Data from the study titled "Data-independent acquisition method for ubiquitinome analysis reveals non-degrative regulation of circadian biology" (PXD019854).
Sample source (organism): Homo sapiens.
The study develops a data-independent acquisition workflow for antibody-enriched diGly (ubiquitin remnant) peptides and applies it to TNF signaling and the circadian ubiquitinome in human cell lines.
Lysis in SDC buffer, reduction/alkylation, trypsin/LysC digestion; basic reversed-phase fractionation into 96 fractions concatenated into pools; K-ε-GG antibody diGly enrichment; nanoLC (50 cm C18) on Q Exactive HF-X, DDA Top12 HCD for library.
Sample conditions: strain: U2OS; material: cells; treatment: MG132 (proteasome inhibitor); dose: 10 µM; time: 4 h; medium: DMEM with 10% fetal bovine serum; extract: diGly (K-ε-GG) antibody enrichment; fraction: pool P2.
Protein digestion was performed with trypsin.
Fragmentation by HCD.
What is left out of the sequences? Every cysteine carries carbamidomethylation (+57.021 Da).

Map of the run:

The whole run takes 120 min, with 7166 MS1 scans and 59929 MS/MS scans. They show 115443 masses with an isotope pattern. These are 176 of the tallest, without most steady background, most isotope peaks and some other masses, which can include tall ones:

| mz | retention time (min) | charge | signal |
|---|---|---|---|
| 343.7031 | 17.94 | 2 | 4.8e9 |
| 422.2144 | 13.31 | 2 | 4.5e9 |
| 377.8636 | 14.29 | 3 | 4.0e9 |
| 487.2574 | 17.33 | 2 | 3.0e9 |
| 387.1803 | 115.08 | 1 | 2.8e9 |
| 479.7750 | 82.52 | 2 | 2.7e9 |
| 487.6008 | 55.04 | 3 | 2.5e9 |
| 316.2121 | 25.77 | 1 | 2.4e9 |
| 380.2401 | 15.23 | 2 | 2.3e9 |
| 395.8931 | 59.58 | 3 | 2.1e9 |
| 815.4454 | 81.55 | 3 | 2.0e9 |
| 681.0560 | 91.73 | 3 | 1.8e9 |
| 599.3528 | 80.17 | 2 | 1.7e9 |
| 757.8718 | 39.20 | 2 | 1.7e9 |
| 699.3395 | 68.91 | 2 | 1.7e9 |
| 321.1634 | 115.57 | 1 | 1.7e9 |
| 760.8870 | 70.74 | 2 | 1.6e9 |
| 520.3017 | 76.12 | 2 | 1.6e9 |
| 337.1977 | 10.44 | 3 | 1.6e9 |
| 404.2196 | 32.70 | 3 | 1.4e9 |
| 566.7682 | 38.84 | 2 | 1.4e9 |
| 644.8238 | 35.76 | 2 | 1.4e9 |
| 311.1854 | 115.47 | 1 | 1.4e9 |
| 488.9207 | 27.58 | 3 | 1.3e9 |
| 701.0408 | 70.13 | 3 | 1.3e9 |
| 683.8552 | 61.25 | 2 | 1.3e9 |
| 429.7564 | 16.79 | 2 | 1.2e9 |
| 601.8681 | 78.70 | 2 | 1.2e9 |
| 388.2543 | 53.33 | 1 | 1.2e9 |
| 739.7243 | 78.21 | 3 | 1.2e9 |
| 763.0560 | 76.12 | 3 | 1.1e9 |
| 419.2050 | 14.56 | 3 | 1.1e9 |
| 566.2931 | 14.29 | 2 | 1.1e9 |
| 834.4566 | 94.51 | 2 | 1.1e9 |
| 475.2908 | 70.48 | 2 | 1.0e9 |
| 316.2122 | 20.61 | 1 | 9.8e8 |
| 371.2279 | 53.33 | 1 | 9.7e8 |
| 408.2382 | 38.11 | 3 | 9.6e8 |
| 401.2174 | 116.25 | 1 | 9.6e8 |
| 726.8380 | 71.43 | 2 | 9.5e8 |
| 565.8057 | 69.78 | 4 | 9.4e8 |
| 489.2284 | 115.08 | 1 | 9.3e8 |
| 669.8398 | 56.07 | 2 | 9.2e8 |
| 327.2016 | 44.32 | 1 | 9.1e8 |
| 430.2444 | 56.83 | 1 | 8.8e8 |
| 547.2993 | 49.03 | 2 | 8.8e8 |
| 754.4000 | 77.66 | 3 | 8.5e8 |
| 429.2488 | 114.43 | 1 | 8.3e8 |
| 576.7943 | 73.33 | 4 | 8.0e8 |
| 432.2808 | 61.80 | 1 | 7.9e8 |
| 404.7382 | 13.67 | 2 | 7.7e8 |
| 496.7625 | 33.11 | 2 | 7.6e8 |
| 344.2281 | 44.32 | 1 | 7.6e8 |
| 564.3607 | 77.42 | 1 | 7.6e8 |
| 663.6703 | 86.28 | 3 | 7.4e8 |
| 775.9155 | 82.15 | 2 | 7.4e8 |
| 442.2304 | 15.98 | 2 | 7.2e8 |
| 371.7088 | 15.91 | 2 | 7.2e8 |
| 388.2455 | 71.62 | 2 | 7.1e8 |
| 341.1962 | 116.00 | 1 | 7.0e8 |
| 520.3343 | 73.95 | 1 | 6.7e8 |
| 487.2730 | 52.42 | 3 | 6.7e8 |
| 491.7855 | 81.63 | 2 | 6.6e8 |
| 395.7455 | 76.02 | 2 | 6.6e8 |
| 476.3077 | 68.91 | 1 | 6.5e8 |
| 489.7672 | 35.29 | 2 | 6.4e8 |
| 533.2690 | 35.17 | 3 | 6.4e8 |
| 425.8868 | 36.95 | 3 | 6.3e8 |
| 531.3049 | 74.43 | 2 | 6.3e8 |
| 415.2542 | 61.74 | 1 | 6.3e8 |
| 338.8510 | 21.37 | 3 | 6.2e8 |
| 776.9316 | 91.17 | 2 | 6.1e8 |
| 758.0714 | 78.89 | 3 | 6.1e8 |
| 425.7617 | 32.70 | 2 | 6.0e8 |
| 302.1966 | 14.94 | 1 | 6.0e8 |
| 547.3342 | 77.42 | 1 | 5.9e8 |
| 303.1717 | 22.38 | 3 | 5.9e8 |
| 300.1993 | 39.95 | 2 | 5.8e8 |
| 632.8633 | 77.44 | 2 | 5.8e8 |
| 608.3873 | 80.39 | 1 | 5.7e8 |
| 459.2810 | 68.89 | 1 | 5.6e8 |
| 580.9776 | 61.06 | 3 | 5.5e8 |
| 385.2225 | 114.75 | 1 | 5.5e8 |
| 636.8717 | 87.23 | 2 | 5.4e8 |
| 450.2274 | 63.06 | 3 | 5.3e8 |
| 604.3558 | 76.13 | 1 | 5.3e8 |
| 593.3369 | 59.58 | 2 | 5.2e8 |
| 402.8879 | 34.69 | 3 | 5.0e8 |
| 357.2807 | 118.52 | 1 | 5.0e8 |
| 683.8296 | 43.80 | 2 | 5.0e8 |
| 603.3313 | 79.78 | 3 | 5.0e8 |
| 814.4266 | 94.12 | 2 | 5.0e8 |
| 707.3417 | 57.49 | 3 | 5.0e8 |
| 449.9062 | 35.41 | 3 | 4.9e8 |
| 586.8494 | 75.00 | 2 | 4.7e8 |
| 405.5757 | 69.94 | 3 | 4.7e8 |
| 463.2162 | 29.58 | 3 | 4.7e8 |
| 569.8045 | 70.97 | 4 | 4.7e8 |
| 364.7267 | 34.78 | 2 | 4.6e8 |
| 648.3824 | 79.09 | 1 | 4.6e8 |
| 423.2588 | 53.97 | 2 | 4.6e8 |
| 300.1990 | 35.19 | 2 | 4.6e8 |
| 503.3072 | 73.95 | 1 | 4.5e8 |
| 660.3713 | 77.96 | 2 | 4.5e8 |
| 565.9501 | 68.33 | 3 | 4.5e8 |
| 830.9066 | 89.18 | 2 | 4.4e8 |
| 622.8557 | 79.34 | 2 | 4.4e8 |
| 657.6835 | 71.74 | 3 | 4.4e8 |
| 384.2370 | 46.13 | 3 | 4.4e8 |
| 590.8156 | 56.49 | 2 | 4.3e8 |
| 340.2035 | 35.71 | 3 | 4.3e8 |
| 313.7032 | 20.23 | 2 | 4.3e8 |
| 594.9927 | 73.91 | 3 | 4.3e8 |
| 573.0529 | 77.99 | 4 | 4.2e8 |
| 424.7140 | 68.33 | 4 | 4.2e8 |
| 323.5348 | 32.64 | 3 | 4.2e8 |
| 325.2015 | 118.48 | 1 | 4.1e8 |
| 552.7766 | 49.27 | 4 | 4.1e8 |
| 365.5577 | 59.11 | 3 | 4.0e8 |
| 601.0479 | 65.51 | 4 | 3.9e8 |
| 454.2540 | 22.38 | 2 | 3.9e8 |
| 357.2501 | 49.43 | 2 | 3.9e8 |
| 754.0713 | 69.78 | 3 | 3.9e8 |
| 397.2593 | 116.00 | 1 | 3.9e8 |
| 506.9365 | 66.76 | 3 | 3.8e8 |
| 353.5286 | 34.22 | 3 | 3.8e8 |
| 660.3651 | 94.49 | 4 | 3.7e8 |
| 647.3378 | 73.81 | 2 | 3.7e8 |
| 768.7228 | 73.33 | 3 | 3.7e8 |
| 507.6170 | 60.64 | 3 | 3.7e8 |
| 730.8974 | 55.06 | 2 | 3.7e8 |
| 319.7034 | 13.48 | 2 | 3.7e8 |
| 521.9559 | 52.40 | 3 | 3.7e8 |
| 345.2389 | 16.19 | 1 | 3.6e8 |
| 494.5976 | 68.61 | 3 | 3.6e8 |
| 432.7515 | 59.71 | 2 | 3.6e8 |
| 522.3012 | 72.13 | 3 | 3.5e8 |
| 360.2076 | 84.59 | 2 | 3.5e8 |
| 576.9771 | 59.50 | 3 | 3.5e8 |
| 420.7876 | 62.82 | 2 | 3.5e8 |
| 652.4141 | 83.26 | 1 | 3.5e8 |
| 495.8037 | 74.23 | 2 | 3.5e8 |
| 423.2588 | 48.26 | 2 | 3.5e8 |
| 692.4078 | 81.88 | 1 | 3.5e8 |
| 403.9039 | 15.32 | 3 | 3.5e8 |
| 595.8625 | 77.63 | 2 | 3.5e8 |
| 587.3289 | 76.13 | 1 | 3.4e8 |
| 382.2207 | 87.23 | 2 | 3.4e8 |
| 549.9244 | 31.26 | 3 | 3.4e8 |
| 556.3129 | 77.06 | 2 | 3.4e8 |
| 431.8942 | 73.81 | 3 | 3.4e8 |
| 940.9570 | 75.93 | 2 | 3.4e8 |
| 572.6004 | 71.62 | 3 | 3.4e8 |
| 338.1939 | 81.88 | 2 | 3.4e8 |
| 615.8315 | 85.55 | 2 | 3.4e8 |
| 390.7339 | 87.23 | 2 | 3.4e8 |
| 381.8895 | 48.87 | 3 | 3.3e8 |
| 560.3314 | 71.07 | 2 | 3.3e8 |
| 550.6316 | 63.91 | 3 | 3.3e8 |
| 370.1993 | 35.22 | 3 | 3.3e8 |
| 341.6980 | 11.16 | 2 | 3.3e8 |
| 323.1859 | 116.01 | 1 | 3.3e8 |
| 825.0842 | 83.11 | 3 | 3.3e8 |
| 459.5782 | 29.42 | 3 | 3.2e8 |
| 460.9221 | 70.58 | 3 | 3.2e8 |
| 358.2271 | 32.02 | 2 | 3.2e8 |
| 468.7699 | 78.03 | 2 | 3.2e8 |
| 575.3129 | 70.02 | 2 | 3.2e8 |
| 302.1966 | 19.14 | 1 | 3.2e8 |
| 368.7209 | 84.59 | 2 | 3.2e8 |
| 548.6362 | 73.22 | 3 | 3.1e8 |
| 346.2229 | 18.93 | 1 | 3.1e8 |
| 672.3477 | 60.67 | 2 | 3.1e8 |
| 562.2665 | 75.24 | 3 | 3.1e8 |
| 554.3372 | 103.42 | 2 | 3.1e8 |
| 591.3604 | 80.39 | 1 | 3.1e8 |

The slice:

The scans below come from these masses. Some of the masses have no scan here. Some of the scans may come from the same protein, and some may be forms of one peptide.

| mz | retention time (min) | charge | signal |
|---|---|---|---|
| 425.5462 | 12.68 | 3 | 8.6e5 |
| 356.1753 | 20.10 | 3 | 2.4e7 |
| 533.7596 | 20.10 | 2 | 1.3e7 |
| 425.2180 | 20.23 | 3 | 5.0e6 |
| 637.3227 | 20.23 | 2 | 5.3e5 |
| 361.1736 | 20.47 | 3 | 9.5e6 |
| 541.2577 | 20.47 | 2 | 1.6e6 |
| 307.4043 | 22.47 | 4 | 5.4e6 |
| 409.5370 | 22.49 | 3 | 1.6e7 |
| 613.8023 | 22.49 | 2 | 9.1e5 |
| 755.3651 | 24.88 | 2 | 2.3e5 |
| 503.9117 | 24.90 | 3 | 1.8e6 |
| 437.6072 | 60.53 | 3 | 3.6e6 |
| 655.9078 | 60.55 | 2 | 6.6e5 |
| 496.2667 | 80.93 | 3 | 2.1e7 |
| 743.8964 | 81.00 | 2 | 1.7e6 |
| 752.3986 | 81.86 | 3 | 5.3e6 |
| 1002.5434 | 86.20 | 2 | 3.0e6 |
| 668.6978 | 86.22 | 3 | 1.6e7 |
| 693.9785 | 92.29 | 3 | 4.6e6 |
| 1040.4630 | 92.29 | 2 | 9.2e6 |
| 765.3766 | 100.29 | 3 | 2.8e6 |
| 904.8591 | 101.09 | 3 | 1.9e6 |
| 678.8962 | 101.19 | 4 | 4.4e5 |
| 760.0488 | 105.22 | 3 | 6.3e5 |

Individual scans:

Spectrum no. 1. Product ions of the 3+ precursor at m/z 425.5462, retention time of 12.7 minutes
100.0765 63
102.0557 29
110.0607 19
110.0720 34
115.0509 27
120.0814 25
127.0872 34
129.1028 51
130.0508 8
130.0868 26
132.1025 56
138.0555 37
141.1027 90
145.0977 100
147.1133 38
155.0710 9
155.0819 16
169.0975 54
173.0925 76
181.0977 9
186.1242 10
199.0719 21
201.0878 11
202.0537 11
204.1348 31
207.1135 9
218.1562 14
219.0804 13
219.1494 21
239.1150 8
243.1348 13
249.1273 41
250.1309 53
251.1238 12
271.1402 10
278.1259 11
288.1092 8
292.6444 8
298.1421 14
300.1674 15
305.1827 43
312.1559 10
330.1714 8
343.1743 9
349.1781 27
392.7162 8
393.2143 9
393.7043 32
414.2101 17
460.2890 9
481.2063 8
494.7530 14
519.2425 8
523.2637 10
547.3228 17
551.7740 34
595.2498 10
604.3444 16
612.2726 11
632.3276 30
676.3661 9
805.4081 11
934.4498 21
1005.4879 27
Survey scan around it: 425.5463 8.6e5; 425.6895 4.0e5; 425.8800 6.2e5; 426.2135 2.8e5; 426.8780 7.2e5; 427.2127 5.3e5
Ions assigned:
* 102.0557 = imm. E
* 129.1028 = y1-H2O
* 130.0868 = y1-NH3
* 145.0977 = a2
* 147.1133 = y1
* 155.0819 = b2-H2O
* 173.0925 = b2
* 186.1242 = y2-H2O
* 204.1348 = y2
* 298.1421 = int PAE
* 305.1827 = y3
* 330.1714 = y5-NH3++
* 547.3228 = y4
* 551.7740 = y9++
* 676.3661 = y5
* 805.4081 = y6
* 934.4498 = y7
* 1005.4879 = y8
Call: ATPAEEEK(+114.04)TGK
Assignment confidence: firm

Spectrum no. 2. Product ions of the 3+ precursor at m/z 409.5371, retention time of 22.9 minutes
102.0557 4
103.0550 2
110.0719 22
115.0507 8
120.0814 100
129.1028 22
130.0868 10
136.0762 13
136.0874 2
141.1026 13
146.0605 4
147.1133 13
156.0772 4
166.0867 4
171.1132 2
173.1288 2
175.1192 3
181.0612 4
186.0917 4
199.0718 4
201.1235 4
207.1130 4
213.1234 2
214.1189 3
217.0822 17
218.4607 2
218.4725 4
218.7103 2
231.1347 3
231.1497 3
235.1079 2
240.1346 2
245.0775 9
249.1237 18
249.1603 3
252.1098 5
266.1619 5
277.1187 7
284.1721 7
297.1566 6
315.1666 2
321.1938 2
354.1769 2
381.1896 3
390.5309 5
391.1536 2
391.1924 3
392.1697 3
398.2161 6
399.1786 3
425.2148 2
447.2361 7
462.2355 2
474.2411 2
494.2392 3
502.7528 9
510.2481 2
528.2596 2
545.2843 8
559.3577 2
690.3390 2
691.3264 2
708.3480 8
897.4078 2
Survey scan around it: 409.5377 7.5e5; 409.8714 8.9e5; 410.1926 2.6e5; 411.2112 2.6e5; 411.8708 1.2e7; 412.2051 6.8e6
Ions assigned:
* 102.0557 = imm. E
* 110.0719 = imm. H
* 120.0814 = imm. F
* 129.1028 = y1-H2O
* 130.0868 = y1-NH3
* 136.0762 = imm. Y
* 147.1133 = y1
* 249.1237 = a2
* 252.1098 = int NH
* 266.1619 = y2-H2O
* 277.1187 = b2
* 284.1721 = y2
* 381.1896 = y3-NH3
* 398.2161 = y3
* 399.1786 = int FNH
* 528.2596 = y4-NH3
* 545.2843 = y4
* 691.3264 = y5-NH3
* 708.3480 = y5
Call: FEK(+114.04)YFNHK
Assignment confidence: firm

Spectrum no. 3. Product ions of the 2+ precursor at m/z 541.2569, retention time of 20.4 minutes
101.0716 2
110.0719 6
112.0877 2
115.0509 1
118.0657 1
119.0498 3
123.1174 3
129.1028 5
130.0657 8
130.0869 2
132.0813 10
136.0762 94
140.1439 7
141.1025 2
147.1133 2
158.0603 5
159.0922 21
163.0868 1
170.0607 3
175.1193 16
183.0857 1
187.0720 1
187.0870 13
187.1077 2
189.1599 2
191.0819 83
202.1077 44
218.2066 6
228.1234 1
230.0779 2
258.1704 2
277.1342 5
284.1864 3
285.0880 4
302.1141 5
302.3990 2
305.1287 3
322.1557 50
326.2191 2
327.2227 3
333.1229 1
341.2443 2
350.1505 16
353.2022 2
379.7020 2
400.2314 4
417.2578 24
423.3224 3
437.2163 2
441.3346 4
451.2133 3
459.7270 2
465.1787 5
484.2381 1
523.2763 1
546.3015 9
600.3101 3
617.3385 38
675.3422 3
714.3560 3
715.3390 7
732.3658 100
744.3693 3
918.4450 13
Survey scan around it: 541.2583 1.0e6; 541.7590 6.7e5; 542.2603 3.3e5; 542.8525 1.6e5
Ions assigned:
* 112.0877 = imm. R-NH3
* 136.0762 = imm. Y
* 159.0922 = imm. W
* 175.1193 = y1
* 187.0720 = int DA
* 302.1141 = int WD
* 322.1557 = a2
* 350.1505 = b2
* 400.2314 = y2-NH3
* 417.2578 = y2
* 451.2133 = y6-NH3++
* 459.7270 = y6++
* 465.1787 = b3
* 546.3015 = y3
* 600.3101 = y4-NH3
* 617.3385 = y4
* 714.3560 = y5-H2O
* 715.3390 = y5-NH3
* 732.3658 = y5
* 918.4450 = y6
Call: YWDAEK(+114.04)R
Assignment confidence: firm

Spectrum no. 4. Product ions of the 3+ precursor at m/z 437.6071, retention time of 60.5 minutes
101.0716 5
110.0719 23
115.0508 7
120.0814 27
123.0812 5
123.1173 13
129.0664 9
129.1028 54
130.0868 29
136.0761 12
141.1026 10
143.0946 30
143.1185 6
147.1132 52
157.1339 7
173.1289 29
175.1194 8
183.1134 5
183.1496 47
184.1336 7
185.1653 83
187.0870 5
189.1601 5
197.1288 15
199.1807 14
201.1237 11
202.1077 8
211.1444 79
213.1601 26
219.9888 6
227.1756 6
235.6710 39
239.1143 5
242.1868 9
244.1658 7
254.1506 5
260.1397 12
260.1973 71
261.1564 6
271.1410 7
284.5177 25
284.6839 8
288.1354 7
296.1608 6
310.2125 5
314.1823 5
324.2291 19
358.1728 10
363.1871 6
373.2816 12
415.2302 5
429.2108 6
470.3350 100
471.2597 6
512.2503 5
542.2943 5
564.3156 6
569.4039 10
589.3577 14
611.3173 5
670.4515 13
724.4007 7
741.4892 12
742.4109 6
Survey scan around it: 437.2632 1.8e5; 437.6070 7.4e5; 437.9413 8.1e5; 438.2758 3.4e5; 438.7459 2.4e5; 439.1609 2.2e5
Ions assigned:
* 129.1028 = y1-H2O
* 130.0868 = y1-NH3
* 147.1132 = y1
* 173.1289 = int TV-CO
* 183.1134 = int TV-H2O
* 183.1496 = int PI-CO
* 185.1653 = a2
* 197.1288 = int VP
* 199.1807 = int II-CO
* 201.1237 = int TV
* 211.1444 = int PI
* 213.1601 = b2
* 227.1756 = int II
* 235.6710 = y4++
* 242.1868 = y2-H2O
* 260.1973 = y2
* 310.2125 = int VPI
* 314.1823 = int K(+114.04)A
* 324.2291 = int PII
* 358.1728 = int DK(+114.04)
* 373.2816 = y3
* 415.2302 = int K(+114.04)AT
* 429.2108 = int DK(+114.04)A
* 470.3350 = y4
* 471.2597 = int LDK(+114.04)
* 542.2943 = int LDK(+114.04)A
* 569.4039 = y5
* 670.4515 = y6
* 724.4007 = b6-H2O
* 741.4892 = y7
* 742.4109 = b6
Call: VLDK(+114.04)ATVPIIK
Assignment confidence: firm

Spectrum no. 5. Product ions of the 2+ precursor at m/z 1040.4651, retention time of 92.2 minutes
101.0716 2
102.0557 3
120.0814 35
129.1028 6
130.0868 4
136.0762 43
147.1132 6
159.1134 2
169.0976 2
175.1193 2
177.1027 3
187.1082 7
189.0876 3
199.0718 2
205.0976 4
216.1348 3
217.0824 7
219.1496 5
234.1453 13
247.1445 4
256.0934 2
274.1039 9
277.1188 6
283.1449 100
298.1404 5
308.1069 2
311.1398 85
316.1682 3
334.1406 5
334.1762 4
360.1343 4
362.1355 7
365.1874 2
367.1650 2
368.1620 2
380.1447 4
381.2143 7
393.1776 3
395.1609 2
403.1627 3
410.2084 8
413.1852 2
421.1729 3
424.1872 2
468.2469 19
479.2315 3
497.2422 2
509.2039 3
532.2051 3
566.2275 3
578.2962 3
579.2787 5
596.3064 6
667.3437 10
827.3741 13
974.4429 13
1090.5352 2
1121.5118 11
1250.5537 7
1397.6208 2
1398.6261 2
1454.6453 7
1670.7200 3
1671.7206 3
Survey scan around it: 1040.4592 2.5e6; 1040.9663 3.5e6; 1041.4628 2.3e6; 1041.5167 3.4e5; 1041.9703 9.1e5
Ions assigned:
* 101.0716 = imm. Q
* 102.0557 = imm. E
* 120.0814 = imm. F
* 129.1028 = y1-H2O
* 130.0868 = y1-NH3
* 136.0762 = imm. Y
* 147.1132 = y1
* 159.1134 = int VS-CO
* 169.0976 = int VS-H2O
* 177.1027 = int GF-CO
* 187.1082 = int VS
* 189.0876 = int SE-CO
* 199.0718 = int SE-H2O
* 205.0976 = int GF
* 216.1348 = y2-H2O
* 217.0824 = int SE
* 219.1496 = int FV-CO
* 234.1453 = y2
* 247.1445 = int FV
* 256.0934 = int SEG-H2O
* 274.1039 = int SEG
* 277.1188 = int FE
* 283.1449 = a2
* 308.1069 = int FC
* 311.1398 = b2
* 316.1682 = int FVS-H2O
* 334.1406 = int EGF
* 334.1762 = int FVS
* 360.1343 = int CAQ
* 381.2143 = y3
* 410.2084 = b3
* 421.1729 = int SEGF
* 424.1872 = int FEF
* 468.2469 = y4
* 479.2315 = b4-H2O
* 497.2422 = b4
* 578.2962 = y5-H2O
* 579.2787 = y5-NH3
* 596.3064 = y5
* 667.3437 = y6
* 827.3741 = y7
* 974.4429 = y8
* 1121.5118 = y9
* 1250.5537 = y10
* 1397.6208 = y11
* 1398.6261 = y11 13C
* 1454.6453 = y12
* 1670.7200 = y14
* 1671.7206 = y14 13C
Call: YFVSEGFEFFCAQSFSK
Assignment confidence: firm

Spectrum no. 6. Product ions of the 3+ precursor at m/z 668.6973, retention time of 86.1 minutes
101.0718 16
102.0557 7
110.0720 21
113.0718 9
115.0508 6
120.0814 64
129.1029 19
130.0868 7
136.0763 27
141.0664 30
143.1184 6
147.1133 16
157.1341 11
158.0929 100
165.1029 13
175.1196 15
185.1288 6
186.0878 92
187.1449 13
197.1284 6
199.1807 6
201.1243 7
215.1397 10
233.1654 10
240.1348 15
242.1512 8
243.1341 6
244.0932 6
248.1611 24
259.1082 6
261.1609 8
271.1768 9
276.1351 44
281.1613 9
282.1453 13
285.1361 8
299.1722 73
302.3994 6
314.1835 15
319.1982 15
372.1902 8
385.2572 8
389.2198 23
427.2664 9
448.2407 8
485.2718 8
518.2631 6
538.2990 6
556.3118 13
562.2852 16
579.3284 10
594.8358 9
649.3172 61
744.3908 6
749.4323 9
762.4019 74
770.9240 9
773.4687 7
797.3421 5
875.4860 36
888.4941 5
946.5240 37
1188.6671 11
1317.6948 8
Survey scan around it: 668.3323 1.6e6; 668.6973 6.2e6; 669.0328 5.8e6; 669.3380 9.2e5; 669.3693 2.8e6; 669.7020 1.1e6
Ions assigned:
* 101.0718 = imm. Q
* 102.0557 = imm. E
* 120.0814 = imm. F
* 129.1029 = y1-H2O
* 130.0868 = y1-NH3
* 147.1133 = y1
* 157.1341 = int AI-CO
* 158.0929 = a2
* 185.1288 = int AI
* 186.0878 = b2
* 201.1243 = int LS
* 215.1397 = int LE-CO
* 233.1654 = int IF-CO
* 242.1512 = int QL
* 243.1341 = int LE
* 244.0932 = int NE
* 248.1611 = y2
* 261.1609 = int IF
* 271.1768 = a3
* 276.1351 = int FQ
* 281.1613 = b3-H2O
* 282.1453 = b3-NH3
* 299.1722 = b3
* 314.1835 = int K(+114.04)A
* 319.1982 = y3
* 372.1902 = int EK(+114.04)
* 389.2198 = int IFQ
* 427.2664 = int K(+114.04)AI
* 448.2407 = y4
* 485.2718 = int LEK(+114.04)
* 518.2631 = int FQLE
* 556.3118 = int LEK(+114.04)A
* 562.2852 = y5
* 594.8358 = y10++
* 649.3172 = y6
* 744.3908 = y7-H2O
* 762.4019 = y7
* 770.9240 = y13-H2O++
* 875.4860 = y8
* 946.5240 = y9
* 1188.6671 = y10
* 1317.6948 = y11
Call: NAIFQLEK(+114.04)AILSNEATK
Assignment confidence: firm

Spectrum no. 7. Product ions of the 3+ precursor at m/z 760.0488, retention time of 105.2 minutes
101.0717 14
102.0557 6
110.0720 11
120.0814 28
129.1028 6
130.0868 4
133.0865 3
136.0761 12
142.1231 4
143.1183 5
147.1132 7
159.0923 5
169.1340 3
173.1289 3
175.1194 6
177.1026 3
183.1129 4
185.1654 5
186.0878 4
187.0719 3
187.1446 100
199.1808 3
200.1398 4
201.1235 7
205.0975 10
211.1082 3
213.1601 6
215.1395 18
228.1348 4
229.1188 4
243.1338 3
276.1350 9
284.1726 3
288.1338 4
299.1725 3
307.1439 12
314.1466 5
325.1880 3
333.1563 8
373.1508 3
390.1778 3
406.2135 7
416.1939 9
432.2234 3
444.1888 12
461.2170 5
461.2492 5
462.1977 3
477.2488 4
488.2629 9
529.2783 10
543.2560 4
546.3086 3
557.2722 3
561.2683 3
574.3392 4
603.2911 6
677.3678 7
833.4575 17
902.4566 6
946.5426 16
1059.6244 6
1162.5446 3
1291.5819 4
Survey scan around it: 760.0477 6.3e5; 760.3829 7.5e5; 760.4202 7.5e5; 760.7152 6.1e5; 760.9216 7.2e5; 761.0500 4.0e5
Ions assigned:
* 101.0717 = imm. Q
* 102.0557 = imm. E
* 110.0720 = imm. H
* 120.0814 = imm. F
* 129.1028 = y1-H2O
* 130.0868 = y1-NH3
* 147.1132 = y1
* 159.0923 = imm. W
* 185.1654 = int VL-CO
* 187.0719 = int EG
* 187.1446 = a2
* 200.1398 = int QV-CO
* 201.1235 = int VE-CO
* 211.1082 = int VE-H2O
* 213.1601 = int VL
* 215.1395 = b2
* 228.1348 = int QV
* 229.1188 = int VE
* 243.1338 = int IE
* 284.1726 = y2
* 333.1563 = int GFQ
* 432.2234 = int GFQV
* 462.1977 = int EGFQ
* 488.2629 = y4
* 603.2911 = y5
* 902.4566 = y7
* 1162.5446 = y9
* 1291.5819 = y10
Call: TIEGFQVLVEMEWLDFGHK
Assignment confidence: good
Likely also present: FGANAILGVSLAVCK [z=2] - b2 205.0975, b3 276.1350, y2 307.1439, b4 390.1778, y3 406.2135, b5 461.2170, y4 477.2488, y6 677.3678, y8 833.4575, y9 946.5426, y10 1059.6244

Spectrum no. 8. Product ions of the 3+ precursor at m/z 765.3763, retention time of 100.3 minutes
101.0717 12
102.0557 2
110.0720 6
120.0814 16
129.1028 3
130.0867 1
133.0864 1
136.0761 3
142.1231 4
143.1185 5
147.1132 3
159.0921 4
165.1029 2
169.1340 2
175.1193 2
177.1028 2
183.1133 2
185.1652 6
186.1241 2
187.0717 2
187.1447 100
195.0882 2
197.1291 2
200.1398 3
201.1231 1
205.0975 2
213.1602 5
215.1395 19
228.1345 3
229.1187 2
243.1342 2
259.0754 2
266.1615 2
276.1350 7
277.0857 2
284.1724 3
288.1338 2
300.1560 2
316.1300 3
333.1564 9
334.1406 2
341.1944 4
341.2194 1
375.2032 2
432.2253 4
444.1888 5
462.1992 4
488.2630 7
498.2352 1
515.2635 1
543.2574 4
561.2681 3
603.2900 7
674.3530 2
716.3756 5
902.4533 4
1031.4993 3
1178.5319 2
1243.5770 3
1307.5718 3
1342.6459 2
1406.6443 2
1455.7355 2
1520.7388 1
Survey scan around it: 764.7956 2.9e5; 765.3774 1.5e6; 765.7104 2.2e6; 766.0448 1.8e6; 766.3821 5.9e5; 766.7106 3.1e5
Relative to scan 7, the neutral mass is about 15.98 Da heavier. Shared peaks include scan 7's b2, y1, y2, y4, y5 and y7. Shifted by that mass: scan 7's y9 to 1178.5319, y10 to 1307.5718.
Ions assigned:
* 101.0717 = imm. Q
* 102.0557 = imm. E
* 110.0720 = imm. H
* 120.0814 = imm. F
* 129.1028 = y1-H2O
* 130.0867 = y1-NH3
* 147.1132 = y1
* 159.0921 = imm. W
* 177.1028 = int GF-CO
* 185.1652 = int VL-CO
* 187.0717 = int EG
* 187.1447 = a2
* 195.0882 = int GH
* 197.1291 = b2-H2O
* 200.1398 = int QV-CO
* 201.1231 = int VE-CO
* 205.0975 = int GF
* 213.1602 = int VL
* 215.1395 = b2
* 228.1345 = int QV
* 229.1187 = int VE
* 243.1342 = int IE
* 259.0754 = int EM(+15.99)-H2O
* 266.1615 = y2-H2O
* 276.1350 = int FQ
* 277.0857 = int EM(+15.99)
* 284.1724 = y2
* 288.1338 = int EW-CO
* 300.1560 = int IEG
* 316.1300 = int EW
* 333.1564 = int GFQ
* 334.1406 = int EGF
* 341.1944 = y3
* 341.2194 = int QVL
* 375.2032 = int FQV
* 432.2253 = int GFQV
* 462.1992 = int EGFQ
* 488.2630 = y4
* 603.2900 = y5
* 716.3756 = y6
* 902.4533 = y7
* 1031.4993 = y8
* 1178.5319 = y9
* 1243.5770 = y10-CH4SO
* 1307.5718 = y10
* 1342.6459 = y11-CH4SO
* 1406.6443 = y11
* 1455.7355 = y12-CH4SO
Call: TIEGFQVLVEM(+15.99)EWLDFGHK
Assignment confidence: firm

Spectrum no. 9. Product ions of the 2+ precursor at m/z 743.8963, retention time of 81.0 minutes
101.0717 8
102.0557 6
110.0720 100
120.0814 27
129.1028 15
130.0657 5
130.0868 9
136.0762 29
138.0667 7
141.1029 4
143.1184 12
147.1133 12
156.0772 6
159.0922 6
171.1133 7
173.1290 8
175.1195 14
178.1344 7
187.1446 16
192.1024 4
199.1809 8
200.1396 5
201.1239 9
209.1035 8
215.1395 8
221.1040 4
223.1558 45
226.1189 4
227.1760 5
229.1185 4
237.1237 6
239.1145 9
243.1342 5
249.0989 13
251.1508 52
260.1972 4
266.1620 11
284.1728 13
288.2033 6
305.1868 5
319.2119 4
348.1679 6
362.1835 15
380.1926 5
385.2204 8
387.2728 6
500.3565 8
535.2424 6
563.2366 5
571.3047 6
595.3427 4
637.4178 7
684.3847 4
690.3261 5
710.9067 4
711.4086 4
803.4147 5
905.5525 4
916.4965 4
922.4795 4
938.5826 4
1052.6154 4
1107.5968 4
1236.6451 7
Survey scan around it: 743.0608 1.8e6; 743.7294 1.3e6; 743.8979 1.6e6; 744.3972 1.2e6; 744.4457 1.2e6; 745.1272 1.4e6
Ions assigned:
* 102.0557 = imm. E
* 110.0720 = imm. H
* 120.0814 = imm. F
* 129.1028 = y1-H2O
* 130.0868 = y1-NH3
* 136.0762 = imm. Y
* 147.1133 = y1
* 159.0922 = imm. W
* 199.1809 = int LL-CO
* 215.1395 = int LE-CO
* 221.1040 = int TH-H2O
* 223.1558 = a2
* 227.1760 = int LL
* 239.1145 = int TH
* 243.1342 = int LE
* 251.1508 = b2
* 266.1620 = y2-H2O
* 284.1728 = y2
* 362.1835 = b3-H2O
* 380.1926 = b3
* 385.2204 = y3
* 571.3047 = y4
* 684.3847 = y5
* 690.3261 = b5
* 803.4147 = b6
* 916.4965 = b7
* 1107.5968 = y8
* 1236.6451 = y9
Call: HLEFYLLWTHK
Assignment confidence: firm

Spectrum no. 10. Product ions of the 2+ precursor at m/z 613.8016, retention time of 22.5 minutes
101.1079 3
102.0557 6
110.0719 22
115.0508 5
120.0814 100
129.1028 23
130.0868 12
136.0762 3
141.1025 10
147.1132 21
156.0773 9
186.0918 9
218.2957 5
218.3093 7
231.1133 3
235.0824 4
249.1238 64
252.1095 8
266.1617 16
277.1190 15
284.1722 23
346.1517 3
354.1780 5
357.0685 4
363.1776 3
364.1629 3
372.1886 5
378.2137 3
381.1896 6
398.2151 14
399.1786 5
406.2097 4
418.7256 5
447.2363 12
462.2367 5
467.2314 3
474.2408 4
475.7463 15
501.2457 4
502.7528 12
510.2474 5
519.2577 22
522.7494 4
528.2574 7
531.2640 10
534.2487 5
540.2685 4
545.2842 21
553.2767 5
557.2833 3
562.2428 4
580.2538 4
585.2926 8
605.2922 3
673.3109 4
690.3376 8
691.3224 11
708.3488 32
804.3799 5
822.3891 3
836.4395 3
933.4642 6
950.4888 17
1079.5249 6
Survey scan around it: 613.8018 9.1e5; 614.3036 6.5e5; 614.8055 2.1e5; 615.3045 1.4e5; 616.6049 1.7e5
The same neutral mass as scan 2, in a different charge state and at about the same time. Shared peaks include that scan's b2, y1, y2, y3, y4 and y5.
Ions assigned:
* 101.1079 = imm. K
* 102.0557 = imm. E
* 110.0719 = imm. H
* 120.0814 = imm. F
* 129.1028 = y1-H2O
* 130.0868 = y1-NH3
* 136.0762 = imm. Y
* 147.1132 = y1
* 249.1238 = a2
* 252.1095 = int NH
* 266.1617 = y2-H2O
* 277.1190 = b2
* 284.1722 = y2
* 354.1780 = int EK(+114.04)-H2O
* 372.1886 = int EK(+114.04)
* 378.2137 = int K(+114.04)Y-CO
* 381.1896 = y3-NH3
* 398.2151 = y3
* 399.1786 = int FNH
* 406.2097 = int K(+114.04)Y
* 467.2314 = y6-NH3++
* 475.7463 = y6++
* 501.2457 = b3-H2O
* 519.2577 = b3
* 528.2574 = y4-NH3
* 531.2640 = y7-H2O++
* 540.2685 = y7++
* 545.2842 = y4
* 553.2767 = int K(+114.04)YF
* 562.2428 = int YFNH
* 605.2922 = precursor-NH3++
* 691.3224 = y5-NH3
* 708.3488 = y5
* 933.4642 = y6-NH3
* 950.4888 = y6
* 1079.5249 = y7
Call: FEK(+114.04)YFNHK
Assignment confidence: firm

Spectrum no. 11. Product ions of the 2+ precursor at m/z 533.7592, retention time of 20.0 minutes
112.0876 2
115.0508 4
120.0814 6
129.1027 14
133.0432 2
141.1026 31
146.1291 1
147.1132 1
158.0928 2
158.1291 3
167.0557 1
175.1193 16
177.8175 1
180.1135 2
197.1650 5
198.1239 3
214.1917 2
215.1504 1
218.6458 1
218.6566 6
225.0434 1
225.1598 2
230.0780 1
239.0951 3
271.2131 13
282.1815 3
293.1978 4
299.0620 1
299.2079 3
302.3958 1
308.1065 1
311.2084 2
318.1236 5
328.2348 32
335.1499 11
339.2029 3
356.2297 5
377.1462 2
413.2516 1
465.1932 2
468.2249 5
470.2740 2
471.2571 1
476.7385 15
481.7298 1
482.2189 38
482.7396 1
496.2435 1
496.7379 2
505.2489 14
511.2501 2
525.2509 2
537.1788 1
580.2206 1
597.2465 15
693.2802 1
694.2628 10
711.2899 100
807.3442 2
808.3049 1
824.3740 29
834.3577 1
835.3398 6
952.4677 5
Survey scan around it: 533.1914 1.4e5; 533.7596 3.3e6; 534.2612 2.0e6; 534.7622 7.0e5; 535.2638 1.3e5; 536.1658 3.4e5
Ions assigned:
* 112.0876 = imm. R-NH3
* 120.0814 = imm. F
* 133.0432 = imm. C(cam)
* 158.0928 = y1-NH3
* 175.1193 = y1
* 215.1504 = a1
* 230.0780 = int ND
* 308.1065 = int FC
* 318.1236 = y2-NH3
* 328.2348 = a2
* 335.1499 = y2
* 339.2029 = b2-NH3
* 356.2297 = b2
* 377.1462 = int NDF
* 465.1932 = y3-NH3
* 470.2740 = b3
* 482.2189 = y3
* 525.2509 = precursor-NH3++
* 537.1788 = int NDFC
* 580.2206 = y4-NH3
* 597.2465 = y4
* 693.2802 = y5-H2O
* 694.2628 = y5-NH3
* 711.2899 = y5
* 807.3442 = y6-NH3
* 824.3740 = y6
Call: K(+114.04)INDFCR
Assignment confidence: firm

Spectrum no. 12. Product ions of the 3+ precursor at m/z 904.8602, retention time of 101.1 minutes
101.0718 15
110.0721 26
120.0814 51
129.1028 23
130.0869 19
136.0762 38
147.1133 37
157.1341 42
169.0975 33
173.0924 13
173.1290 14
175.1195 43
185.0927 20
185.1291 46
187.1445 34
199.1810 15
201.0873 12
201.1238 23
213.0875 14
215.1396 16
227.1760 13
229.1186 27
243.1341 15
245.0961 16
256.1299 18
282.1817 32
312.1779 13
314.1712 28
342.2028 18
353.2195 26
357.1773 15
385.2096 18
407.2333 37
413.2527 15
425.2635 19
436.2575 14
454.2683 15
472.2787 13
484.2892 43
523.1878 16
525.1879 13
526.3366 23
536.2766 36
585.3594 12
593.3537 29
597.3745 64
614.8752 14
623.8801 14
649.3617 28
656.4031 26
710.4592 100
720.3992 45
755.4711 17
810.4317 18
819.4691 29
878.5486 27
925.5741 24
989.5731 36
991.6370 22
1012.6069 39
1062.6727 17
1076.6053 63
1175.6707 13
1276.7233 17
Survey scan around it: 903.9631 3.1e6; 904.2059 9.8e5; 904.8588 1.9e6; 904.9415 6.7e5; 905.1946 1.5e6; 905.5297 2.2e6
Ions assigned:
* 129.1028 = y1-H2O
* 130.0869 = y1-NH3
* 147.1133 = y1
* 157.1341 = a2
* 169.0975 = int PA
* 173.0924 = int AT
* 173.1290 = int TV-CO
* 185.1291 = b2
* 199.1810 = int II-CO
* 201.1238 = int TV
* 215.1396 = int LE-CO
* 227.1760 = int II
* 243.1341 = int LE
* 282.1817 = int IPA
* 314.1712 = int ALE
* 353.2195 = int PAIA
* 407.2333 = y3
* 413.2527 = int GK(+114.04)I
* 454.2683 = int PAIAT
* 472.2787 = y4-CH4SO
* 484.2892 = b4
* 526.3366 = int GK(+114.04)II
* 536.2766 = y4
* 585.3594 = y5-CH4SO
* 597.3745 = b5
* 623.8801 = b12-H2O++
* 649.3617 = y5
* 656.4031 = y6-CH4SO
* 710.4592 = b6
* 720.3992 = y6
* 755.4711 = y7-CH4SO
* 819.4691 = y7
* 878.5486 = b8
* 925.5741 = y9-CH4SO
* 989.5731 = y9
* 991.6370 = b9
* 1012.6069 = y10-CH4SO
* 1062.6727 = b10
* 1076.6053 = y10
* 1175.6707 = y11
* 1276.7233 = y12
Call: IAGK(+114.04)IIPAIATTTATVSGLVALEM(+15.99)IK
Assignment confidence: firm

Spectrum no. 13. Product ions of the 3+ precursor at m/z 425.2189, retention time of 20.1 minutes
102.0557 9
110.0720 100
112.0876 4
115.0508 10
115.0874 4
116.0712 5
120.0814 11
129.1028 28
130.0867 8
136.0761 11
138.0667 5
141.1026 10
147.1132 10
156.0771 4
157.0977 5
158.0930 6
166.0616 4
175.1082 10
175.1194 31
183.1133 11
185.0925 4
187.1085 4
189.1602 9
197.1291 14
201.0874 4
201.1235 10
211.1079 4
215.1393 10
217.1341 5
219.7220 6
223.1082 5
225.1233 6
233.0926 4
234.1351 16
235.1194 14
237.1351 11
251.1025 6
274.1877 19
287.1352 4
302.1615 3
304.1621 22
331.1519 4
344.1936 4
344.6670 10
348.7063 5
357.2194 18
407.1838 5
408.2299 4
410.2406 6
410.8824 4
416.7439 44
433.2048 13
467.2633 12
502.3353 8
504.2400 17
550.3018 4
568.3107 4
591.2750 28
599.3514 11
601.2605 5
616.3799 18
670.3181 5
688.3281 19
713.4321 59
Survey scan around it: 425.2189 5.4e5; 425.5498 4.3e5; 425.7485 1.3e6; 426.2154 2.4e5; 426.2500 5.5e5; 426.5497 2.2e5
Ions assigned:
* 102.0557 = a1
* 112.0876 = imm. R-NH3
* 158.0930 = y1-NH3
* 175.1194 = y1
* 215.1393 = a2
* 225.1233 = b2-H2O
* 234.1351 = b3-H2O++
* 287.1352 = y2-NH3
* 304.1621 = y2
* 344.6670 = y6++
* 433.2048 = y3
* 467.2633 = b3-H2O
* 504.2400 = y4
* 568.3107 = b4-H2O
* 591.2750 = y5
* 670.3181 = y6-H2O
* 688.3281 = y6
Call: ELK(+114.04)TPSAEER
Assignment confidence: firm

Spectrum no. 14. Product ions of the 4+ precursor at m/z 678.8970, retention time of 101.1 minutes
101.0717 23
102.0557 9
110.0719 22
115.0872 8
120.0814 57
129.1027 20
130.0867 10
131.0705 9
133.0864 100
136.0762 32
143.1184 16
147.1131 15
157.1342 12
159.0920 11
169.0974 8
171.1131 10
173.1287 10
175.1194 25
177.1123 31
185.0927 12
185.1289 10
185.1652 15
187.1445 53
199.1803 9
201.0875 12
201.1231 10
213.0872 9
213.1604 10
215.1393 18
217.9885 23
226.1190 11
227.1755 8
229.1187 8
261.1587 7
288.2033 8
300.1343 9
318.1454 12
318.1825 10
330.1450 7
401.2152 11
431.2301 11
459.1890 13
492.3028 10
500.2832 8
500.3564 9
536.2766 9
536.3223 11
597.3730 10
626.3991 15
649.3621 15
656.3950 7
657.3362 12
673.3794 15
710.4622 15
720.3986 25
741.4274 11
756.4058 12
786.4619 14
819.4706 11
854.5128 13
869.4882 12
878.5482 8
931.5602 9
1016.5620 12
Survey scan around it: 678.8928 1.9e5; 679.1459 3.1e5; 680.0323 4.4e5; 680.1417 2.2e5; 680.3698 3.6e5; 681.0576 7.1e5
Same neutral mass as scan 12, at another charge and at about the same time. The peaks in common include scan 12's b5, b6, b8, y1, y4, y5, y6 and y7.
Ions assigned:
* 102.0557 = imm. E
* 129.1027 = y1-H2O
* 130.0867 = y1-NH3
* 147.1131 = y1
* 157.1342 = a2
* 185.1289 = b2
* 536.2766 = y4
* 597.3730 = b5
* 649.3621 = y5
* 656.3950 = y6-CH4SO
* 710.4622 = b6
* 720.3986 = y6
* 819.4706 = y7
* 878.5482 = b8
Call: IAGK(+114.04)IIPAIATTTATVSGLVALEM(+15.99)IK
Assignment confidence: good

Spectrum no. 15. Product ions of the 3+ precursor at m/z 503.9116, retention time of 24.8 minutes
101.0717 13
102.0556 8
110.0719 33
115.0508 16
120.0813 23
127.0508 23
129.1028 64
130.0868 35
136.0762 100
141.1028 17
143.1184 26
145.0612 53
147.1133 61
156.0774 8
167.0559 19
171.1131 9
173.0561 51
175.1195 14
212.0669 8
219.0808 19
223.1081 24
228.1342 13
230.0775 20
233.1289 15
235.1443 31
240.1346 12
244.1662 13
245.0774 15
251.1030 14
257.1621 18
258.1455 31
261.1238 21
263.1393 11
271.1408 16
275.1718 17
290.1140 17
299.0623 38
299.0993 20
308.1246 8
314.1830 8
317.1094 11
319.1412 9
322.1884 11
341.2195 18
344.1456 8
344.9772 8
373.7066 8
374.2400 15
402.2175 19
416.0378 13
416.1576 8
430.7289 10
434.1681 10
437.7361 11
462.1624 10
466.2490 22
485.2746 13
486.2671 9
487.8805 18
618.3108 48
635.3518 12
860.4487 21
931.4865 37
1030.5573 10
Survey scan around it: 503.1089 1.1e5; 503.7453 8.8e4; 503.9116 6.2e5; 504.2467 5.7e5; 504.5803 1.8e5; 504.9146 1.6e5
Ions assigned:
* 101.0717 = imm. Q
* 102.0556 = imm. E
* 115.0508 = int GG
* 129.1028 = y1-H2O
* 130.0868 = y1-NH3
* 136.0762 = imm. Y
* 143.1184 = int VA-CO
* 145.0612 = a2
* 147.1133 = y1
* 171.1131 = int VA
* 173.0561 = b2
* 212.0669 = b3-H2O
* 223.1081 = int SY-CO
* 228.1342 = int VQ
* 230.0775 = b3
* 235.1443 = int YV-CO
* 245.0774 = int DE
* 251.1030 = int SY
* 257.1621 = y2-H2O
* 258.1455 = y2-NH3
* 263.1393 = int YV
* 275.1718 = y2
* 290.1140 = int GSY-H2O
* 299.0993 = b4-H2O
* 308.1246 = int GSY
* 314.1830 = int AK(+114.04)
* 317.1094 = b4
* 344.1456 = int DEV
* 374.2400 = y3
* 430.7289 = y6++
* 462.1624 = b5-H2O
* 466.2490 = y7++
* 485.2746 = y4-H2O
* 618.3108 = y5
* 860.4487 = y6
* 931.4865 = y7
* 1030.5573 = y8
Call: DGGSYVAK(+114.04)DEVQK
Assignment confidence: firm

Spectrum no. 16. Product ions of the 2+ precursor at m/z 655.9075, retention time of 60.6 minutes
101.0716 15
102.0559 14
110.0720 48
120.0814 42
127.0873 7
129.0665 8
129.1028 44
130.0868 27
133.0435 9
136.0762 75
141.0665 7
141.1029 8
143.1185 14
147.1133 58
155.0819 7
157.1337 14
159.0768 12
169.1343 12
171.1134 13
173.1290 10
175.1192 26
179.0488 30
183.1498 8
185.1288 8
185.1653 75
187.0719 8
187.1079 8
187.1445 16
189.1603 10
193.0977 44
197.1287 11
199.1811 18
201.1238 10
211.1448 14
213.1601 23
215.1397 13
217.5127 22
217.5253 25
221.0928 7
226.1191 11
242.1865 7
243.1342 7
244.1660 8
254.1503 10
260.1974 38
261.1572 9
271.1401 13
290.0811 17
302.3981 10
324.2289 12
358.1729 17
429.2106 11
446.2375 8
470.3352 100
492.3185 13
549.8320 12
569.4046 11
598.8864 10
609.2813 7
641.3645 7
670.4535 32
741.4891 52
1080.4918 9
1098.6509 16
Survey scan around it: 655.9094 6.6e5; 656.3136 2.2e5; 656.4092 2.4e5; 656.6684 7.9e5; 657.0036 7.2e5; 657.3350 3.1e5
Same neutral mass as scan 4, at another charge and at about the same time. Shared peaks include scan 4's b2, y1, y2, y4, y5, y6 and y7.
Ions assigned:
* 129.1028 = y1-H2O
* 130.0868 = y1-NH3
* 147.1133 = y1
* 185.1653 = a2
* 213.1601 = b2
* 242.1865 = y2-H2O
* 260.1974 = y2
* 324.2289 = int PII
* 429.2106 = int DK(+114.04)A
* 470.3352 = y4
* 492.3185 = y8++
* 549.8320 = y9++
* 569.4046 = y5
* 641.3645 = b5
* 670.4535 = y6
* 741.4891 = y7
* 1098.6509 = y9
Call: VLDK(+114.04)ATVPIIK
Assignment confidence: firm

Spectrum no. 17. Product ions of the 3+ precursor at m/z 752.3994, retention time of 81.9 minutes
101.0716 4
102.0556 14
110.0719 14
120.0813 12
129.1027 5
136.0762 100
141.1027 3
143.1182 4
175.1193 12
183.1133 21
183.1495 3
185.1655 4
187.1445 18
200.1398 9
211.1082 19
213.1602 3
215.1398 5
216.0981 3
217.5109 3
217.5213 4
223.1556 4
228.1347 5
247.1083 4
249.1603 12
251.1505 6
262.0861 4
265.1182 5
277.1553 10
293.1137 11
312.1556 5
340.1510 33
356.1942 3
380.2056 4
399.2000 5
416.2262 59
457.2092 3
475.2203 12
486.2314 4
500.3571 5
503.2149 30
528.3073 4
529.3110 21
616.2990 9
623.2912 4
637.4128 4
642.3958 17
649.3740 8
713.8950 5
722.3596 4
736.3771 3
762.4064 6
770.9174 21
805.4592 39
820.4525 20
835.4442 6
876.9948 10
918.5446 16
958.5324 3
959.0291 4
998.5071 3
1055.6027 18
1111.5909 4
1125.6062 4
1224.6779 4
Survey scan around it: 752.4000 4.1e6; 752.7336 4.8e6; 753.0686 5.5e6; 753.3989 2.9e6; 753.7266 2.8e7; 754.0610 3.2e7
Ions assigned:
* 101.0716 = imm. Q
* 102.0556 = imm. E
* 110.0719 = imm. H
* 136.0762 = imm. Y
* 175.1193 = y1
* 183.1133 = a2
* 185.1655 = int LV-CO
* 211.1082 = b2
* 213.1602 = int LV
* 223.1556 = int HI-CO
* 249.1603 = int YL-CO
* 251.1505 = int HI
* 265.1182 = int EY-CO
* 277.1553 = int YL
* 293.1137 = int EY
* 312.1556 = a3
* 340.1510 = b3
* 380.2056 = int K(+114.04)H
* 399.2000 = y4-NH3
* 416.2262 = y4
* 475.2203 = a4
* 486.2314 = int NEK(+114.04)
* 503.2149 = b4
* 528.3073 = y9++
* 529.3110 = y5
* 616.2990 = b5
* 623.2912 = int NEK(+114.04)H
* 642.3958 = y6
* 649.3740 = y10++
* 713.8950 = y11++
* 762.4064 = y12-NH3++
* 770.9174 = y12++
* 805.4592 = y7
* 820.4525 = y13++
* 876.9948 = y14++
* 918.5446 = y8
* 958.5324 = y15++
* 959.0291 = y15++ 13C
* 1055.6027 = y9
Call: (-17.03)-QVEYLVNEK(+114.04)HIYLLPSGR
Assignment confidence: firm

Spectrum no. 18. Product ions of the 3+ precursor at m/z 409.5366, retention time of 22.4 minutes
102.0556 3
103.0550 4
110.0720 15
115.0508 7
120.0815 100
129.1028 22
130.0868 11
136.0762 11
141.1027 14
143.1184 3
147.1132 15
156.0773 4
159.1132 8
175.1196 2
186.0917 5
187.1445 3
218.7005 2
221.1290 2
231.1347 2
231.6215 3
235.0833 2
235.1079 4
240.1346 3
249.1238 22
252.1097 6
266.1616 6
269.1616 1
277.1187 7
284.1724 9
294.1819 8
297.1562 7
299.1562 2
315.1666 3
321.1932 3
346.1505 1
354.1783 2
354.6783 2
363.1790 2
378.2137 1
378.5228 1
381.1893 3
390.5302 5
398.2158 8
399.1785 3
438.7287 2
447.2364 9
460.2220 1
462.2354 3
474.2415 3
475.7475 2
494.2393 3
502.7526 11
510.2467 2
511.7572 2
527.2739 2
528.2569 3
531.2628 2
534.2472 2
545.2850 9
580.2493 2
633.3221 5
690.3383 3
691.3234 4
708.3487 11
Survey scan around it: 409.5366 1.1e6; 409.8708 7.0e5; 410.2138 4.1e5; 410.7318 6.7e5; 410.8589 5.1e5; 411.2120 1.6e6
Same neutral mass as scan 10, at another charge and at about the same time. The peaks in common include that scan's b2, y1, y2, y3, y4, y5 and y6++.
Ions assigned:
* 102.0556 = imm. E
* 110.0720 = imm. H
* 120.0815 = imm. F
* 129.1028 = y1-H2O
* 130.0868 = y1-NH3
* 136.0762 = imm. Y
* 147.1132 = y1
* 249.1238 = a2
* 252.1097 = int NH
* 266.1616 = y2-H2O
* 277.1187 = b2
* 284.1724 = y2
* 354.6783 = y5++
* 381.1893 = y3-NH3
* 398.2158 = y3
* 399.1785 = int FNH
* 475.7475 = y6++
* 527.2739 = y4-H2O
* 528.2569 = y4-NH3
* 531.2628 = y7-H2O++
* 545.2850 = y4
* 691.3234 = y5-NH3
* 708.3487 = y5
Call: FEK(+114.04)YFNHK
Assignment confidence: firm

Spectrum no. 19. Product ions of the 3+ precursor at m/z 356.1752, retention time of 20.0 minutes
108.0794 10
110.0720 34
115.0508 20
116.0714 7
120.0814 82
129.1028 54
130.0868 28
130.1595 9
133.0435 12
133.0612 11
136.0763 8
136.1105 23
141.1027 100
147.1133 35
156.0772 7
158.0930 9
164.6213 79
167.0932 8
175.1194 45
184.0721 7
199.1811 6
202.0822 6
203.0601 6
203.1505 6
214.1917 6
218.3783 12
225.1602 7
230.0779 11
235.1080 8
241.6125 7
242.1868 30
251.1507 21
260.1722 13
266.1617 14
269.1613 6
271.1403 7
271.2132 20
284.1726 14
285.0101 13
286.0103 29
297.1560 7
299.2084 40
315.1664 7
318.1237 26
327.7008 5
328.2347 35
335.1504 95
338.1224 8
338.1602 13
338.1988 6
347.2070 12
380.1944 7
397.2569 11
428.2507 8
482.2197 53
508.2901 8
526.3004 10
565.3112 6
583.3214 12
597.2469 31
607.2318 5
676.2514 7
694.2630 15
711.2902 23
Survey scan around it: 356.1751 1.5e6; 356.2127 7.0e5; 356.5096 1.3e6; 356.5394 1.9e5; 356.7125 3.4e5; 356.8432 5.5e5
Same neutral mass as scan 11, in a different charge state and at about the same time. Recurring here: that scan's y1, y2, y3, y4 and y5.
Ions assigned:
* 120.0814 = imm. F
* 133.0435 = imm. C(cam)
* 158.0930 = y1-NH3
* 175.1194 = y1
* 241.6125 = y3++
* 318.1237 = y2-NH3
* 328.2347 = a2
* 335.1504 = y2
* 482.2197 = y3
* 597.2469 = y4
* 694.2630 = y5-NH3
* 711.2902 = y5
Call: K(+114.04)INDFCR
Assignment confidence: firm

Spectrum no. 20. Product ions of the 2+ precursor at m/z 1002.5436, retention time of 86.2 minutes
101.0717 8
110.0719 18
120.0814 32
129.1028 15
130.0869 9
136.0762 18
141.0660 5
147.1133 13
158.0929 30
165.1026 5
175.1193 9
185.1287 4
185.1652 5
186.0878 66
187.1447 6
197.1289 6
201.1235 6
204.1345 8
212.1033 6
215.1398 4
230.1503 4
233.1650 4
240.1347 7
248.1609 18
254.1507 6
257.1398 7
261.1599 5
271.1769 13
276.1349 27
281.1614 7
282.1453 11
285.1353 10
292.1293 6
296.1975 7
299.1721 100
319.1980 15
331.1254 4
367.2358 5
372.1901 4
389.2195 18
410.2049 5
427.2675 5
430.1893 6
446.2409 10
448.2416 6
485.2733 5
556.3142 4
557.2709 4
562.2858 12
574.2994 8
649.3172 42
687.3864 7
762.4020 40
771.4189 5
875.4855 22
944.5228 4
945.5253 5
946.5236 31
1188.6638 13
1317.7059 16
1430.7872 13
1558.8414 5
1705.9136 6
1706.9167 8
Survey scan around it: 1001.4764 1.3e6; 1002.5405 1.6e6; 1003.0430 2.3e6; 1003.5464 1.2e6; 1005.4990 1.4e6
The same neutral mass as scan 6, in a different charge state and at about the same time. Shared peaks include scan 6's y4, y5, y6, y7, y8, y9, y10 and y11.
Ions assigned:
* 101.0717 = imm. Q
* 120.0814 = imm. F
* 129.1028 = y1-H2O
* 130.0869 = y1-NH3
* 147.1133 = y1
* 158.0929 = a2
* 185.1287 = int AI
* 186.0878 = b2
* 201.1235 = int LS
* 230.1503 = y2-H2O
* 233.1650 = int IF-CO
* 248.1609 = y2
* 261.1599 = int IF
* 271.1769 = a3
* 276.1349 = int FQ
* 281.1614 = b3-H2O
* 282.1453 = b3-NH3
* 299.1721 = b3
* 319.1980 = y3
* 331.1254 = int SNE
* 372.1901 = int EK(+114.04)
* 389.2195 = int IFQ
* 427.2675 = int K(+114.04)AI
* 446.2409 = b4
* 448.2416 = y4
* 485.2733 = int LEK(+114.04)
* 556.3142 = int LEK(+114.04)A
* 557.2709 = b5-NH3
* 562.2858 = y5
* 574.2994 = b5
* 649.3172 = y6
* 687.3864 = b6
* 762.4020 = y7
* 771.4189 = y13-NH3++
* 875.4855 = y8
* 945.5253 = y16++
* 946.5236 = y9
* 1188.6638 = y10
* 1317.7059 = y11
* 1430.7872 = y12
* 1558.8414 = y13
* 1705.9136 = y14
* 1706.9167 = y14 13C
Call: NAIFQLEK(+114.04)AILSNEATK
Assignment confidence: firm

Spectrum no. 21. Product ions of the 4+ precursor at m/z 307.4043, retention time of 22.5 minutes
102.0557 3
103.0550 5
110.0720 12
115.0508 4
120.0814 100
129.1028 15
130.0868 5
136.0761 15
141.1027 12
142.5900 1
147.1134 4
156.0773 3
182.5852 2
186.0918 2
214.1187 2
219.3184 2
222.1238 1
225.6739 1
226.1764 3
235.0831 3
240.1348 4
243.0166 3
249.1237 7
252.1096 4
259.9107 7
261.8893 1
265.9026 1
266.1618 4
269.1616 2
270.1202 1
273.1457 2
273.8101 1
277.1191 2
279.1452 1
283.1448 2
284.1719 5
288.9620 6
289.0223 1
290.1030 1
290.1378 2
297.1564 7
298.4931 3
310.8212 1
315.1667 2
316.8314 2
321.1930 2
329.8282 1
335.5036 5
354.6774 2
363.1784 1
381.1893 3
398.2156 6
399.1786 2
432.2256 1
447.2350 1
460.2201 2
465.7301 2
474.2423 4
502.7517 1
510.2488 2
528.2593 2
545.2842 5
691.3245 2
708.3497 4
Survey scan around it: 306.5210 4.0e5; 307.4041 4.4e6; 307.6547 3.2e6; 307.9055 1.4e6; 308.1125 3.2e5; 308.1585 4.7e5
The same neutral mass as scan 18, at another charge and at about the same time. The peaks in common include that scan's b2, y1, y2, y3, y4, y5 and y5++.
Ions assigned:
* 102.0557 = imm. E
* 110.0720 = imm. H
* 120.0814 = imm. F
* 129.1028 = y1-H2O
* 130.0868 = y1-NH3
* 136.0761 = imm. Y
* 142.5900 = y2++
* 147.1134 = y1
* 249.1237 = a2
* 252.1096 = int NH
* 266.1618 = y2-H2O
* 273.1457 = y4++
* 277.1191 = b2
* 284.1719 = y2
* 354.6774 = y5++
* 381.1893 = y3-NH3
* 398.2156 = y3
* 399.1786 = int FNH
* 528.2593 = y4-NH3
* 545.2842 = y4
* 691.3245 = y5-NH3
* 708.3497 = y5
Call: FEK(+114.04)YFNHK
Assignment confidence: firm

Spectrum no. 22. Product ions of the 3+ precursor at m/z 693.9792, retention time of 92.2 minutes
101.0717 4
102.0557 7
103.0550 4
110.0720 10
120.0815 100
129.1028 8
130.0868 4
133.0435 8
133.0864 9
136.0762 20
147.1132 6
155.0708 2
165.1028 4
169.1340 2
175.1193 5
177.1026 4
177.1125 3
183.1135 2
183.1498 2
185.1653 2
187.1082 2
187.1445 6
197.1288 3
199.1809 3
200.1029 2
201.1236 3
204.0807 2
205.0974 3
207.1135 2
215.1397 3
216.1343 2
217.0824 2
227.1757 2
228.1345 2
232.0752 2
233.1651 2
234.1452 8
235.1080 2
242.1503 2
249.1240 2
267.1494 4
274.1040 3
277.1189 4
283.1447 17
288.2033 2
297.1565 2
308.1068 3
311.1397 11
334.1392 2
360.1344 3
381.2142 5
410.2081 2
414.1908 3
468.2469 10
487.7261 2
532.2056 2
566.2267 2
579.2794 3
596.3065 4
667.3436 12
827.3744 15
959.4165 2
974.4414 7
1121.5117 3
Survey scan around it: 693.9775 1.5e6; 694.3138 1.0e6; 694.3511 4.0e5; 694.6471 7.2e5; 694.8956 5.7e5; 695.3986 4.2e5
The same neutral mass as scan 5, at another charge and at about the same time. Shared peaks include scan 5's y2, y3, y4, y5, y6, y7, y8 and y9.
Ions assigned:
* 101.0717 = imm. Q
* 102.0557 = imm. E
* 120.0815 = imm. F
* 129.1028 = y1-H2O
* 130.0868 = y1-NH3
* 133.0435 = imm. C(cam)
* 136.0762 = imm. Y
* 147.1132 = y1
* 177.1026 = int GF-CO
* 187.1082 = int VS
* 200.1029 = int AQ
* 204.0807 = int CA-CO
* 205.0974 = int GF
* 207.1135 = int SF-CO
* 216.1343 = y2-H2O
* 217.0824 = int SE
* 232.0752 = int CA
* 234.1452 = y2
* 235.1080 = int SF
* 249.1240 = int FE-CO
* 274.1040 = int SEG
* 277.1189 = int FE
* 283.1447 = a2
* 308.1068 = int FC
* 311.1397 = b2
* 334.1392 = int EGF
* 360.1344 = int CAQ
* 381.2142 = y3
* 410.2081 = b3
* 414.1908 = y7++
* 468.2469 = y4
* 487.7261 = y8++
* 579.2794 = y5-NH3
* 596.3065 = y5
* 667.3436 = y6
* 827.3744 = y7
* 959.4165 = b8
* 974.4414 = y8
* 1121.5117 = y9
Call: YFVSEGFEFFCAQSFSK
Assignment confidence: firm

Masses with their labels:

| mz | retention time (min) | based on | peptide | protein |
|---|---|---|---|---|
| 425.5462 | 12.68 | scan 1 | ATPAEEEK(+114.04)TGK | PWP2 |
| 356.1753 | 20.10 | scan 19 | K(+114.04)INDFCR | UBA6 |
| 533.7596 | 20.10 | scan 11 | K(+114.04)INDFCR | UBA6 |
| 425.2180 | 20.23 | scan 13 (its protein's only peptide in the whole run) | ELK(+114.04)TPSAEER | DCAF6 (rests on one peptide) |
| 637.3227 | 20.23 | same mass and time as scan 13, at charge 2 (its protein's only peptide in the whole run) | ELK(+114.04)TPSAEER | DCAF6 (rests on one peptide) |
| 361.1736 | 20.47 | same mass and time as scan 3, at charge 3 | YWDAEK(+114.04)R | GOT1 |
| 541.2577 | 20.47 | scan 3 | YWDAEK(+114.04)R | GOT1 |
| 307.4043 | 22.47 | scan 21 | FEK(+114.04)YFNHK | UBA6 |
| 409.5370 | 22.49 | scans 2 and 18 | FEK(+114.04)YFNHK | UBA6 |
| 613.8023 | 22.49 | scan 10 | FEK(+114.04)YFNHK | UBA6 |
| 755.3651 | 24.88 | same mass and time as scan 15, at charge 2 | DGGSYVAK(+114.04)DEVQK | TENT4B |
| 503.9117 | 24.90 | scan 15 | DGGSYVAK(+114.04)DEVQK | TENT4B |
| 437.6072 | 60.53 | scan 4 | VLDK(+114.04)ATVPIIK | TENT4B (or a close relative) |
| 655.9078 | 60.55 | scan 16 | VLDK(+114.04)ATVPIIK | TENT4B (or a close relative) |
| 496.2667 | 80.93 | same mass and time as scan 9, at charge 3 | HLEFYLLWTHK | PWP2 |
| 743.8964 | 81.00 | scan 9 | HLEFYLLWTHK | PWP2 |
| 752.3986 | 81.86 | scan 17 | (-17.03)-QVEYLVNEK(+114.04)HIYLLPSGR | GOT1 |
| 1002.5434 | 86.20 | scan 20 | NAIFQLEK(+114.04)AILSNEATK | UBA6 |
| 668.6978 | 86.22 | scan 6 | NAIFQLEK(+114.04)AILSNEATK | UBA6 |
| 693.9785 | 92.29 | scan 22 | YFVSEGFEFFCAQSFSK | GOT1 |
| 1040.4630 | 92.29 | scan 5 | YFVSEGFEFFCAQSFSK | GOT1 |
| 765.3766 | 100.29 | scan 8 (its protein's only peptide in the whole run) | TIEGFQVLVEM(+15.99)EWLDFGHK | MTMR3 (rests on one peptide) |
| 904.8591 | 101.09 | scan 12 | IAGK(+114.04)IIPAIATTTATVSGLVALEM(+15.99)IK | UBA6 |
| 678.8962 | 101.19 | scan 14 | IAGK(+114.04)IIPAIATTTATVSGLVALEM(+15.99)IK | UBA6 |
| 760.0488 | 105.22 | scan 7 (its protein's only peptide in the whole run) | TIEGFQVLVEMEWLDFGHK | MTMR3 (rests on one peptide) |

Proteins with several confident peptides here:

- Scans 1 and 9: 2 peptides of Periodic tryptophan protein 2 homolog (PWP2, Q15269). These scans cover residues 261-271 and 815-825 of its 919 residues.
- Scans 2, 6, 10, 11, 12, 14, 18, 19, 20 and 21: 4 peptides of Ubiquitin-like modifier-activating enzyme 6 (UBA6, A0AVT1). These scans cover residues 169-175, 707-714, 823-839 and 886-911 of its 1052 residues.
- Scans 3, 5, 17 and 22: 3 peptides of Aspartate aminotransferase, cytoplasmic (GOT1, P17174). These scans cover residues 161-167, 243-259 and 370-387 of its 413 residues.
- Scans 4, 15 and 16: 2 peptides of Terminal nucleotidyltransferase 4B (TENT4B, Q8NDF8). These scans cover residues 211-221 and 335-347 of its 572 residues. 1 of the peptides could also come from a close relative.